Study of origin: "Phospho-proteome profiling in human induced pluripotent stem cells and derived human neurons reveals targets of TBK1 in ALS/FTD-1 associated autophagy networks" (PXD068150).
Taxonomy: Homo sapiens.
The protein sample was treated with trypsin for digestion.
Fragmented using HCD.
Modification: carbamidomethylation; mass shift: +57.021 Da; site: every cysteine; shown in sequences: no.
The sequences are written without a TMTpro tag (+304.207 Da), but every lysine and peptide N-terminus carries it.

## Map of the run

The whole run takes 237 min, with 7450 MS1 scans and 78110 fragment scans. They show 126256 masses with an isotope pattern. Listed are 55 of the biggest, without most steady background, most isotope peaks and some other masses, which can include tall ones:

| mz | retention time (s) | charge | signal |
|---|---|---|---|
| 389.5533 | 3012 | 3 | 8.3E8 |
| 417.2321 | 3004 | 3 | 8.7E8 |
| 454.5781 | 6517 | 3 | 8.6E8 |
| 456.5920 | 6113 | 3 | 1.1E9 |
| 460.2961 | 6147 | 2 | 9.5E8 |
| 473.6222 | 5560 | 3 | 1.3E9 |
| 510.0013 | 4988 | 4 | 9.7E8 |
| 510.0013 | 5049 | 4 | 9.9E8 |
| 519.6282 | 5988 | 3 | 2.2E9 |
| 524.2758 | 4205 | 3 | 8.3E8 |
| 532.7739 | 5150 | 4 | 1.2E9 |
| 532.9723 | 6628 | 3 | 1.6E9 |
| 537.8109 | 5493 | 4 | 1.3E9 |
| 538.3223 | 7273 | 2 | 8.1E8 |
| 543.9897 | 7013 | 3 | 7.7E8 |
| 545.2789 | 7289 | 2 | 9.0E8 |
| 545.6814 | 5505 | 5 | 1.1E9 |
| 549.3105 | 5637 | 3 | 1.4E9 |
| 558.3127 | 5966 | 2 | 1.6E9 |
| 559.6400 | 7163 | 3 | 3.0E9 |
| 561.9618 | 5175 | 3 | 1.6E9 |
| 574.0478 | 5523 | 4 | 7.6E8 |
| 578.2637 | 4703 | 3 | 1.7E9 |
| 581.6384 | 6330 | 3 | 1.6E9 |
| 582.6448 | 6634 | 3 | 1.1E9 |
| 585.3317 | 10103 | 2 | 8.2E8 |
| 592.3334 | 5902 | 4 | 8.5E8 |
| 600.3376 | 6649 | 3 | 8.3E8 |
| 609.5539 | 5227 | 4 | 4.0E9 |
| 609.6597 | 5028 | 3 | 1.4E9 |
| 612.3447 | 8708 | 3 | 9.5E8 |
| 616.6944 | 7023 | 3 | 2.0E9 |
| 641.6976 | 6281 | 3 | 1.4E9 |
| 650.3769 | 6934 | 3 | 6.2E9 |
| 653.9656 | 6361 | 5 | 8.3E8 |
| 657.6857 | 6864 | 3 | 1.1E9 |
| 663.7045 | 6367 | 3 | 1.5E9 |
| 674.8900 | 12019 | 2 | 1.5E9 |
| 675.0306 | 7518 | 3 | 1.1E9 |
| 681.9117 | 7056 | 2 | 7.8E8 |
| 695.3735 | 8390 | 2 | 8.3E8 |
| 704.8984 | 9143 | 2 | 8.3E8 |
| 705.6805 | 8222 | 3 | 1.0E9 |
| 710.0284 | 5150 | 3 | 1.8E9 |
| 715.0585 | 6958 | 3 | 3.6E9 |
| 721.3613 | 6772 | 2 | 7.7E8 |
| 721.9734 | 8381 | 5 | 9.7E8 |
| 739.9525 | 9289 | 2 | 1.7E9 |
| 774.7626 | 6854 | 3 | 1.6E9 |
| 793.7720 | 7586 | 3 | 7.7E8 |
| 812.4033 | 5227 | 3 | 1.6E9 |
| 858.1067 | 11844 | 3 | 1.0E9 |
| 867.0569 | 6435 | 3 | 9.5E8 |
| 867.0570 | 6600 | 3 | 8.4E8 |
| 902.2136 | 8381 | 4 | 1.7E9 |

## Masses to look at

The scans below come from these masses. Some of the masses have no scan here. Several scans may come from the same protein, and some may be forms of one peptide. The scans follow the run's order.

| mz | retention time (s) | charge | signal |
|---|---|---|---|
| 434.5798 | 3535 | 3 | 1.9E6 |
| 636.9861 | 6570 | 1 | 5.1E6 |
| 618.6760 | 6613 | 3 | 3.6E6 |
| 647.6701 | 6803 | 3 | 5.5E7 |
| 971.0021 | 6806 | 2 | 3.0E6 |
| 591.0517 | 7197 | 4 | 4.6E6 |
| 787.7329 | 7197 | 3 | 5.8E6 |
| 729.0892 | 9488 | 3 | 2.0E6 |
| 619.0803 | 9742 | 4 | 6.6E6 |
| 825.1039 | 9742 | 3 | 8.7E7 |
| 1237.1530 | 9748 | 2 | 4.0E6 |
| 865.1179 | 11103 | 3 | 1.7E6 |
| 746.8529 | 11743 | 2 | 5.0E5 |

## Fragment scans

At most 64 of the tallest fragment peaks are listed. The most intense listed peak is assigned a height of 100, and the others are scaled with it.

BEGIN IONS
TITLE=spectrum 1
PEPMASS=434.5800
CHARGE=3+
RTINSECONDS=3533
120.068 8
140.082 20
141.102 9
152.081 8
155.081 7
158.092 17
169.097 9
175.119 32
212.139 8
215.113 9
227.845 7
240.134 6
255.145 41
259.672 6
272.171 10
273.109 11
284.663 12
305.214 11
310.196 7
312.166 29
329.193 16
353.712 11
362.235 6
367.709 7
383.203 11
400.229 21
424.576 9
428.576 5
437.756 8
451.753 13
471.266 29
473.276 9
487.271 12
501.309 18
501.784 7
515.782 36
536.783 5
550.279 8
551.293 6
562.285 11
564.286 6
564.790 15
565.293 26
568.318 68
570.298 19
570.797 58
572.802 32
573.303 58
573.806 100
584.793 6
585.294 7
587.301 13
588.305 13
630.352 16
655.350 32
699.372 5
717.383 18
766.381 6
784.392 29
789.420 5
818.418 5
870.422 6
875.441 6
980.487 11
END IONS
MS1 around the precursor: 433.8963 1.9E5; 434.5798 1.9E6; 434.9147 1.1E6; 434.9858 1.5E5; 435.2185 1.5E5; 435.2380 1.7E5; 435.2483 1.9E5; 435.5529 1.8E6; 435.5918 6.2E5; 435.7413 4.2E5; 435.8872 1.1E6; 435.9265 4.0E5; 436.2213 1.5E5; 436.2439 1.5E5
Peptide: GRESPAAGPR (confidence 0.99)
Protein: Bromodomain adjacent to zinc finger domain protein 2A (BAZ2A, Q9UIF9)
Identified fragments:
141.102	internal PA-CO
155.081	internal GP
158.092	y1-NH3
169.097	internal PA
175.119	y1
240.134	internal PAA
255.145	y2-NH3
259.672	b2^2
272.171	y2
284.663	y6^2
305.214	cleaved tag
312.166	y3-NH3
329.193	y3
362.235	b1
367.709	b4^2
383.203	y4-NH3
400.229	y4
428.576	p-H2O^3
451.753	b6^2
471.266	y5
487.271	b7^2
501.309	b2-NH3
515.782	b8^2
551.293	y6-NH3
568.318	y6
630.352	b3-NH3
655.350	y7
717.383	b4-NH3
766.381	y8-H2O
784.392	y8

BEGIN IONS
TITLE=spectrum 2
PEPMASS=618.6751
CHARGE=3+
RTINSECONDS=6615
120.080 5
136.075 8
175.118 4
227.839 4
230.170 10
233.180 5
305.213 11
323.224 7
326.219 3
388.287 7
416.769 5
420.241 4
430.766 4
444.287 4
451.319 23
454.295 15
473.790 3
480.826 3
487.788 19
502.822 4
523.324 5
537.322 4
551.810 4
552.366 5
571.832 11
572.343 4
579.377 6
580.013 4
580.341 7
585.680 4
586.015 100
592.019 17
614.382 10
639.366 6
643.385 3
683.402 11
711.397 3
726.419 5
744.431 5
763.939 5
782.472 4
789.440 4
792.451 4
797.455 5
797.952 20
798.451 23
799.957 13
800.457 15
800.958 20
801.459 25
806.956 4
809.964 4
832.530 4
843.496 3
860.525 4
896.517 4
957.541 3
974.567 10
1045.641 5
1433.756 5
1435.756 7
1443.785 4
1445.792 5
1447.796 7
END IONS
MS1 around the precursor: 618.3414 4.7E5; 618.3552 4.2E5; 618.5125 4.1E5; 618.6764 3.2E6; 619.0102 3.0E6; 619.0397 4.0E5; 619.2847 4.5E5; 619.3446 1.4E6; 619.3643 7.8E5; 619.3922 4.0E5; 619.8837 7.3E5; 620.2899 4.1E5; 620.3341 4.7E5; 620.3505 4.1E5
Peptide: RQATVNVS[Phospho]YK (confidence 0.99)
Protein: Chromodomain-helicase-DNA-binding protein 1 (CHD1, O14646)
Identified fragments:
136.075	immonium Y
305.213	cleaved tag
430.766	b5^2
451.319	y1
487.788	b6^2
537.322	b7^2
571.832	b8-H3PO4^2
572.343	b2-NH3
586.015	p-H3PO4^3
614.382	y2
643.385	b3-NH3
683.402	y3-H3PO4
744.431	b4-NH3
782.472	y4-H3PO4
832.530	a5
843.496	b5-NH3
860.525	b5
896.517	y5-H3PO4
957.541	b6-NH3
974.567	b6

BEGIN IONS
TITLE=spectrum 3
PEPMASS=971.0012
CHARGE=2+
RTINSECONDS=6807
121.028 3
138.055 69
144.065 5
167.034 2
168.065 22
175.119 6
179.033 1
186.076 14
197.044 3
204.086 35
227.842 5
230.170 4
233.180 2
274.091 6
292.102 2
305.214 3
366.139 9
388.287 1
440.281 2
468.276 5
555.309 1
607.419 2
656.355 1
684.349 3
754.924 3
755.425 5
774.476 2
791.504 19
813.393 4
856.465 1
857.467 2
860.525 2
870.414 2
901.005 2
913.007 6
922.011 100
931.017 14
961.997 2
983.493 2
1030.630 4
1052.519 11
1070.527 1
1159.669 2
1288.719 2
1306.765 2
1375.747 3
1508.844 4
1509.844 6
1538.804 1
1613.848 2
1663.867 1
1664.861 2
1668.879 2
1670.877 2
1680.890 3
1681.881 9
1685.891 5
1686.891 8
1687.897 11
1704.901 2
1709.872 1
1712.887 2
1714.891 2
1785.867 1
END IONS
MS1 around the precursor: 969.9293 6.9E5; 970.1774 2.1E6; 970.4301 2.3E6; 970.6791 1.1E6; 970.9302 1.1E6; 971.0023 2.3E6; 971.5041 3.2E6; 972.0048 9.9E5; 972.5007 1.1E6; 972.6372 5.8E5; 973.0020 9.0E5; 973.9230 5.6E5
Peptide: YSEEGLS[Phospho]PSKR (confidence 0.99)
Protein: Bromodomain adjacent to zinc finger domain protein 2A (BAZ2A, Q9UIF9)
Identified fragments:
175.119	y1
305.214	cleaved tag
440.281	a1
468.276	b1
555.309	b2
607.419	y2
656.355	a3
684.349	b3
774.476	y4-NH3
791.504	y4
813.393	b4
860.525	y5-H3PO4
870.414	b5
922.011	p-H3PO4^2
961.997	p-H2O^2
983.493	b6
1030.630	y7-H3PO4
1052.519	b7-H3PO4
1159.669	y8-H3PO4
1288.719	y9-H3PO4
1375.747	y10-H3PO4

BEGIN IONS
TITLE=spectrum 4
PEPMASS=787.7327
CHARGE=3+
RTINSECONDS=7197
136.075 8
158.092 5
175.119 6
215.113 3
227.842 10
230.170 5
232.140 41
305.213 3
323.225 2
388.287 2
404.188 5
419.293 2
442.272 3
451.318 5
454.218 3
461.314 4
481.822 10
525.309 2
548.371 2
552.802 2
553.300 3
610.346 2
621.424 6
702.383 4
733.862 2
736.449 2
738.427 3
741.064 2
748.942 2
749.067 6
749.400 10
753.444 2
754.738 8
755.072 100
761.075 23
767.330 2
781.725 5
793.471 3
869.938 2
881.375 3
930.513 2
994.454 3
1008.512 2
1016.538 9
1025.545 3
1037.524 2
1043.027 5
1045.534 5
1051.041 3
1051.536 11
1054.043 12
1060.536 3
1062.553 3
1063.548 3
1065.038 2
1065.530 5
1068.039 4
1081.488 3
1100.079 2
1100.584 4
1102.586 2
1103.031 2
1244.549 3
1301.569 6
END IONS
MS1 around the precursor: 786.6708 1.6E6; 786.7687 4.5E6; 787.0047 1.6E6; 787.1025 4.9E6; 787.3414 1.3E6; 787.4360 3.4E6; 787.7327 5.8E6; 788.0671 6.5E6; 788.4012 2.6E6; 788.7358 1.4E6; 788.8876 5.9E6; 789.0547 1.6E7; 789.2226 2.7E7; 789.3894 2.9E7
Peptide: RKS[Phospho]GYSLNFSEGDGR (confidence 0.99)
Protein: Bromodomain adjacent to zinc finger domain protein 2A (BAZ2A, Q9UIF9)
Identified fragments:
136.075	immonium Y
158.092	y1-NH3
175.119	y1
215.113	y2-NH3
232.140	y2
305.213	cleaved tag
404.188	y4
461.314	b1
481.822	b3-H3PO4^2
748.942	b8-H3PO4^2
755.072	p-H3PO4^3
767.330	y7
781.725	p-H2O^3
881.375	y8
930.513	b11-H3PO4^2
994.454	y9
1016.538	b13-H3PO4^2
1065.530	b13^2
1081.488	y10
1244.549	y11
1301.569	y12

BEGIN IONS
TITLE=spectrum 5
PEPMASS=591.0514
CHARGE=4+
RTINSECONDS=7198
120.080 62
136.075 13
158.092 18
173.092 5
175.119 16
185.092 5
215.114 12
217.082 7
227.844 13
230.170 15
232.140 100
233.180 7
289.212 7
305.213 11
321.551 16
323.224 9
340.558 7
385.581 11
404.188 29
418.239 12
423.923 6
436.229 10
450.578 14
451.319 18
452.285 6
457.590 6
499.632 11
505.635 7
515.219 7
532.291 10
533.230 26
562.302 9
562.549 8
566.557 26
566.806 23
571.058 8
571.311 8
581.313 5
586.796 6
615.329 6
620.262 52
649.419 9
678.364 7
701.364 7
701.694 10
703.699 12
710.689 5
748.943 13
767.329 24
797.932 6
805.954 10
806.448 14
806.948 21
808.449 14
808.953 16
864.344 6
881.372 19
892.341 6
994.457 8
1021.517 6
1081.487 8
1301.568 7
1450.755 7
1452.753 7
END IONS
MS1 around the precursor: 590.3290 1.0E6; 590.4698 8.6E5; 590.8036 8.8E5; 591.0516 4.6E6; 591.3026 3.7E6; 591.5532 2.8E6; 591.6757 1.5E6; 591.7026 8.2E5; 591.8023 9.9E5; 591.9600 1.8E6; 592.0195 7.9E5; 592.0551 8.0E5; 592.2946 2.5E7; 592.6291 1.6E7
Same neutral mass as scan 4, in a different charge state and at about the same time. Recurring here: that scan's y1, y2, y4, y7, y8, y9, y10 and y12.
Peptide: RKS[Phospho]GYSLNFSEGDGR (confidence 0.90); RKSGYS[Phospho]LNFSEGDGR (confidence 0.05)
Too few site-determining ions to place the modification firmly.
Protein: Bromodomain adjacent to zinc finger domain protein 2A (BAZ2A, Q9UIF9)
Identified fragments, assuming the first:
120.080	immonium F
136.075	immonium Y
158.092	y1-NH3
175.119	y1
215.114	y2-NH3
217.082	internal SE
232.140	y2
305.213	cleaved tag
404.188	y4
515.219	y5-H2O
532.291	b8^3
533.230	y5
566.557	p-H3PO4^4
566.806	p-H3PO4^4 iso1
581.313	b9^3
586.796	p-NH3^4
620.262	y6
710.689	b13^3
748.943	b8-H3PO4^2
767.329	y7
797.932	b8^2
864.344	y8-NH3
881.372	y8
994.457	y9
1081.487	y10
1301.568	y12

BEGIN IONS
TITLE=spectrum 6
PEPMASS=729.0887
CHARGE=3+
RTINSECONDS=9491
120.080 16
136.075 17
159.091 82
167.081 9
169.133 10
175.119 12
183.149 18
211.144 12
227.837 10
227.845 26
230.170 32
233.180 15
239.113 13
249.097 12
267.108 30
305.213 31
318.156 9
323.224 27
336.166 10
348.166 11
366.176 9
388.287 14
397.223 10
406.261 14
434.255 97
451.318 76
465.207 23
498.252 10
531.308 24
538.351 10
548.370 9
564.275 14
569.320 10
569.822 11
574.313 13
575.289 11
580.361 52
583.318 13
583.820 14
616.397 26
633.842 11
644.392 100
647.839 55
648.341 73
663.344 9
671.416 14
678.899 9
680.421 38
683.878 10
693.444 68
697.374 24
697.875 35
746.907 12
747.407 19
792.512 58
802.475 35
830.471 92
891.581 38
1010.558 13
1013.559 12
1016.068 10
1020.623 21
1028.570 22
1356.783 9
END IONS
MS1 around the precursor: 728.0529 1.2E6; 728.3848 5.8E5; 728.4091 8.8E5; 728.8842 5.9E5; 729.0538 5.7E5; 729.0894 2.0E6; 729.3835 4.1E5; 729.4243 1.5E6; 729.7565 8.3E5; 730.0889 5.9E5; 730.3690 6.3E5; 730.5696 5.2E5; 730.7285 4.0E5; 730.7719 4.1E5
Peptide: EPLWPTHEVVLEK (confidence 0.99)
Protein: Bromodomain adjacent to zinc finger domain protein 2A (BAZ2A, Q9UIF9)
Identified fragments:
159.091	immonium W
183.149	internal PL-CO
211.144	internal PL
239.113	internal TH
249.097	internal HE-H2O
267.108	internal HE
305.213	cleaved tag
318.156	internal PTH-H2O
336.166	internal PTH
348.166	internal HEV-H2O
366.176	internal HEV
397.223	internal PLW
406.261	a1
434.255	b1
451.318	y1
465.207	internal PTHE
531.308	b2
564.275	internal PTHEV
574.313	b7-H2O^2
580.361	y2
583.318	b7^2
583.820	b7^2 iso1
616.397	a3
644.392	b3
647.839	b8^2
648.341	b8^2 iso1
663.344	internal PTHEVV
693.444	y3
697.374	b9^2
697.875	b9^2 iso1
746.907	b10^2
747.407	b10^2 iso1
792.512	y4
802.475	a4
830.471	b4
891.581	y5
1010.558	b6-H2O
1020.623	y6
1028.570	b6

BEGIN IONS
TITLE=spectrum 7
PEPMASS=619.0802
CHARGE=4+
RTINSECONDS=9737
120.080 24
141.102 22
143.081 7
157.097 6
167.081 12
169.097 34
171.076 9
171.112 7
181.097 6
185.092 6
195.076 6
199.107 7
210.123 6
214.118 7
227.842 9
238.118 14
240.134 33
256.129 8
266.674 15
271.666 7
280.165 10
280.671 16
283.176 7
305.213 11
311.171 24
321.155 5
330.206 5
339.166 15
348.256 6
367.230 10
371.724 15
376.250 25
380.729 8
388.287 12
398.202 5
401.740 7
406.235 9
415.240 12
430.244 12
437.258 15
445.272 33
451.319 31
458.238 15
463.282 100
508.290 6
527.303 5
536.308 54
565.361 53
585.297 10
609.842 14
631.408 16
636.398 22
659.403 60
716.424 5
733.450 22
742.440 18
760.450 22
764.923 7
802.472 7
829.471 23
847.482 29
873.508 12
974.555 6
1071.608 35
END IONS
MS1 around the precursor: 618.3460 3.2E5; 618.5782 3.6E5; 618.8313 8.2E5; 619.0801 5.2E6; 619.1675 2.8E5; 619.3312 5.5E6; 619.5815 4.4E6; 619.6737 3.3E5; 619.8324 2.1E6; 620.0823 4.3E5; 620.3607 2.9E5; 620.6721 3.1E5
Peptide: ASPVTSPAAAFPTAS[Phospho]PANK (confidence 0.99)
Protein: Bromodomain adjacent to zinc finger domain protein 2A (BAZ2A, Q9UIF9)
Identified fragments:
120.080	immonium F
141.102	internal PA-CO
143.081	internal AA
157.097	internal SP-CO
167.081	internal SP-H2O
169.097	internal PA
171.112	internal PT-CO
181.097	internal PT-H2O
185.092	internal SP
199.107	internal PT
214.118	internal AAA
238.118	internal SPA-H2O
240.134	internal PAA
256.129	internal SPA
305.213	cleaved tag
311.171	internal PAAA
348.256	a1
367.230	y4^2
376.250	b1
401.740	y5-H3PO4^2
437.258	y6-H3PO4^2
445.272	b2-H2O
451.319	y1
458.238	internal PAAAF
463.282	b2
536.308	y8-H3PO4^2
565.361	y2
585.297	y8^2
609.842	y9-H3PO4^2
631.408	a4
636.398	y3
659.403	b4
716.424	y4-NH3
733.450	y4
742.440	b5-H2O
760.450	b5
764.923	y13-H3PO4^2
802.472	y5-H3PO4
829.471	b6-H2O
847.482	b6
873.508	y6-H3PO4
974.555	y7-H3PO4
1071.608	y8-H3PO4

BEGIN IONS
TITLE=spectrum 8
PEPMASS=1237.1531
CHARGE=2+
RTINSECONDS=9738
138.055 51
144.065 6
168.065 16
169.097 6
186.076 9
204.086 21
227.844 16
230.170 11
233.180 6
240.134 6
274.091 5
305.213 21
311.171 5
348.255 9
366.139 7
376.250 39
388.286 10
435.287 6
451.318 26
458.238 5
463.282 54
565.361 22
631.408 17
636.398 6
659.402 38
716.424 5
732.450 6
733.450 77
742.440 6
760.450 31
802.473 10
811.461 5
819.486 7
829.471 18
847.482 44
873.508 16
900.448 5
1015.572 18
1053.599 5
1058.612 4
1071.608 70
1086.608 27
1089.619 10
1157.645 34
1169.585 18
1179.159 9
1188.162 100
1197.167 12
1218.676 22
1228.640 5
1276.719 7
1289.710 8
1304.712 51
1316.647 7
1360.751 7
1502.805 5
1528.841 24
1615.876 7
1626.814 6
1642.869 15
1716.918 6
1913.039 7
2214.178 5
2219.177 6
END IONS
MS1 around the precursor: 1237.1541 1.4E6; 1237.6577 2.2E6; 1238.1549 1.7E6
Same neutral mass as scan 7, in a different charge state and at about the same time. Recurring here: scan 7's b2, b4, b5, b6, y1, y2, y3 and y4.
Peptide: ASPVTSPAAAFPTAS[Phospho]PANK (confidence 0.99)
Protein: Bromodomain adjacent to zinc finger domain protein 2A (BAZ2A, Q9UIF9)
Identified fragments:
169.097	internal PA
240.134	internal PAA
305.213	cleaved tag
311.171	internal PAAA
348.255	a1
376.250	b1
435.287	a2
451.318	y1
458.238	internal PAAAF
463.282	b2
565.361	y2
631.408	a4
636.398	y3
659.402	b4
716.424	y4-NH3
732.450	a5
733.450	y4
742.440	b5-H2O
760.450	b5
802.473	y5-H3PO4
819.486	a6
829.471	b6-H2O
847.482	b6
873.508	y6-H3PO4
900.448	y5
1015.572	b8
1058.612	a9
1071.608	y8-H3PO4
1086.608	b9
1157.645	b10
1169.585	y8
1188.162	p-H3PO4^2
1218.676	y9-H3PO4
1228.640	p-NH3^2
1276.719	a11
1289.710	y10-H3PO4
1304.712	b11
1316.647	y9
1360.751	y11-H3PO4
1502.805	b13
1528.841	y13-H3PO4
1615.876	y14-H3PO4
1626.814	y13
1642.869	b15-H3PO4
1716.918	y15-H3PO4
1913.039	y17-H3PO4

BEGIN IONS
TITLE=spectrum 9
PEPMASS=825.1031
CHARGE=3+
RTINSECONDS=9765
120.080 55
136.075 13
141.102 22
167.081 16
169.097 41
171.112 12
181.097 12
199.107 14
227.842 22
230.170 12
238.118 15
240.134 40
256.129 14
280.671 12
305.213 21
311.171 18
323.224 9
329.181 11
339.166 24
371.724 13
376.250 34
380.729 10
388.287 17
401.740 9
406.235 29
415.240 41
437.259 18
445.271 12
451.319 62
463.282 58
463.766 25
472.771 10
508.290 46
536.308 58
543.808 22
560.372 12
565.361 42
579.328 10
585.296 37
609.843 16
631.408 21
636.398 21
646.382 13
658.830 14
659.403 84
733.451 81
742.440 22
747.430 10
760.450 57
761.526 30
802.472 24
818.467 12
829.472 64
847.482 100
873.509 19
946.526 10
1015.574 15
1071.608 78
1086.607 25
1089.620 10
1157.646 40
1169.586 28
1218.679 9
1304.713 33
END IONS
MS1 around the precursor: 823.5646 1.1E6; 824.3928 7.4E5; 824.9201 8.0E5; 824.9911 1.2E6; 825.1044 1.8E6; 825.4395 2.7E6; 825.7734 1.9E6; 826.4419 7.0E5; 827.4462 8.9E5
The same neutral mass as scan 8, in a different charge state and at about the same time. Recurring here: that scan's b9, b10, b11, y1, y2, y3, y4 and y8.
Peptide: ASPVTSPAAAFPTAS[Phospho]PANK (confidence 0.99)
Protein: Bromodomain adjacent to zinc finger domain protein 2A (BAZ2A, Q9UIF9)
Identified fragments:
120.080	immonium F
141.102	internal PA-CO
169.097	internal PA
171.112	internal PT-CO
181.097	internal PT-H2O
199.107	internal PT
238.118	internal SPA-H2O
240.134	internal PAA
256.129	internal SPA
305.213	cleaved tag
311.171	internal PAAA
376.250	b1
401.740	y5-H3PO4^2
437.259	y6-H3PO4^2
445.271	b2-H2O
451.319	y1
463.282	b2
536.308	y8-H3PO4^2
565.361	y2
585.296	y8^2
609.843	y9-H3PO4^2
631.408	a4
636.398	y3
658.830	y9^2
659.403	b4
733.451	y4
742.440	b5-H2O
760.450	b5
802.472	y5-H3PO4
829.472	b6-H2O
847.482	b6
873.509	y6-H3PO4
1015.574	b8
1071.608	y8-H3PO4
1086.607	b9
1157.646	b10
1169.586	y8
1218.679	y9-H3PO4
1304.713	b11

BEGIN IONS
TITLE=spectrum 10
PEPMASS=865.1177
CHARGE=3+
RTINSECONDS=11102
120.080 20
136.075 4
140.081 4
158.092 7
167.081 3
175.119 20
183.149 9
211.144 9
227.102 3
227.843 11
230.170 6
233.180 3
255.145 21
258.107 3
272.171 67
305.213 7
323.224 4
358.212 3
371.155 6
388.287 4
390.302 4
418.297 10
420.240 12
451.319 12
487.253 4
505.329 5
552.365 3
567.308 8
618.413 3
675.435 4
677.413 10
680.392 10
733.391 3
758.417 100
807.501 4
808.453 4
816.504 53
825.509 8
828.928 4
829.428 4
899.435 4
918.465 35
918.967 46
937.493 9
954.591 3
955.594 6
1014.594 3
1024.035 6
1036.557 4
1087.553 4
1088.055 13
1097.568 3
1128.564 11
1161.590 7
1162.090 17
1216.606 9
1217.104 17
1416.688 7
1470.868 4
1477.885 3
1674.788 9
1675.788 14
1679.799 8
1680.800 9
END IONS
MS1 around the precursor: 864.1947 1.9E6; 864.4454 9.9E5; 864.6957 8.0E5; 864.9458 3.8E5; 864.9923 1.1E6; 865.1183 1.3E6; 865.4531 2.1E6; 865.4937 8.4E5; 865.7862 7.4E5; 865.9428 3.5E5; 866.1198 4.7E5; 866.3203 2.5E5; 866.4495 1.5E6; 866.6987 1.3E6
Peptide: DFLQEVCLRPSADPIFEPR (confidence 0.99)
Protein: Bromodomain adjacent to zinc finger domain protein 2A (BAZ2A, Q9UIF9)
Identified fragments:
120.080	immonium F
158.092	y1-NH3
175.119	y1
183.149	internal PI-CO
211.144	internal PI
227.102	internal EP
255.145	y2-NH3
258.107	internal QE
272.171	y2
305.213	cleaved tag
358.212	internal PIF
371.155	internal PSAD
420.240	b1
487.253	internal PIFE
567.308	b2
680.392	b3
733.391	b9^2
758.417	y6
808.453	b4
828.928	y14^2
829.428	y14^2 iso1
918.465	b13^2
918.967	b13^2 iso1
937.493	b5
1036.557	b6
1087.553	y18^2
1088.055	b16-H2O^2
1128.564	y10
1161.590	b17^2
1162.090	b17^2 iso1

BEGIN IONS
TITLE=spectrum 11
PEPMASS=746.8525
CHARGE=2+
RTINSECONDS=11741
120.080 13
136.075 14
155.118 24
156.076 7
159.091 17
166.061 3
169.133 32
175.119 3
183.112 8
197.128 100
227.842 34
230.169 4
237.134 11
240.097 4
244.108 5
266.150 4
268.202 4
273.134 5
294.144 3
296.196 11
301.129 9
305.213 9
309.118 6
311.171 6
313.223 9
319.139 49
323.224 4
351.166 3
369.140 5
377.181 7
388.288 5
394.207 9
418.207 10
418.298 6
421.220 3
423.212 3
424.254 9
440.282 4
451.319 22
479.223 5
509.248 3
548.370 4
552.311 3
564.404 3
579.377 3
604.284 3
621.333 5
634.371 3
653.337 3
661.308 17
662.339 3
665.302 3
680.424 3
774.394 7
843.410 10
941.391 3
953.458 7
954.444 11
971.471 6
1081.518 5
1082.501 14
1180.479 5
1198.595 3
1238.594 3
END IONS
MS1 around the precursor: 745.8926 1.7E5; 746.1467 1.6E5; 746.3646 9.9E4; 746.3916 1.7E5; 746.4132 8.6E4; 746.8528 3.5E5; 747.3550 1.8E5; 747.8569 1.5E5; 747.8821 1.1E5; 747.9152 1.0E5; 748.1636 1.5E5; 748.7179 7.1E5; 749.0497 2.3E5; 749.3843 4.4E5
Peptide: not identified

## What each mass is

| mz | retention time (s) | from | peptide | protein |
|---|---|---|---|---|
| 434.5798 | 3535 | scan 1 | GRESPAAGPR | BAZ2A |
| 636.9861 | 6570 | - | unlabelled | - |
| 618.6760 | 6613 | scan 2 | RQATVNVS[Phospho]YK | CHD1 |
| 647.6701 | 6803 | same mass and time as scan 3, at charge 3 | YSEEGLS[Phospho]PSKR | BAZ2A |
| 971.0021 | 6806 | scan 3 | YSEEGLS[Phospho]PSKR | BAZ2A |
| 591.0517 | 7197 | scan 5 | RKS[Phospho]GYSLNFSEGDGR (site uncertain) | BAZ2A |
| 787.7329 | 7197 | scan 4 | RKS[Phospho]GYSLNFSEGDGR | BAZ2A |
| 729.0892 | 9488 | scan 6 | EPLWPTHEVVLEK | BAZ2A |
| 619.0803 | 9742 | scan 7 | ASPVTSPAAAFPTAS[Phospho]PANK | BAZ2A |
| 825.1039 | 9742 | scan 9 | ASPVTSPAAAFPTAS[Phospho]PANK | BAZ2A |
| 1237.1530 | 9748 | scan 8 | ASPVTSPAAAFPTAS[Phospho]PANK | BAZ2A |
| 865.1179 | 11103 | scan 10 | DFLQEVCLRPSADPIFEPR | BAZ2A |
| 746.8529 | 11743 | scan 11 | unlabelled | - |

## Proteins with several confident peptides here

- Scans 1, 3, 4, 5, 6, 7, 8, 9 and 10: 6 peptides of Bromodomain adjacent to zinc finger domain protein 2A (BAZ2A, Q9UIF9). These scans cover residues 495-513, 1474-1492, 1604-1616, 1745-1759 and 1767-1787 of its 1905 residues.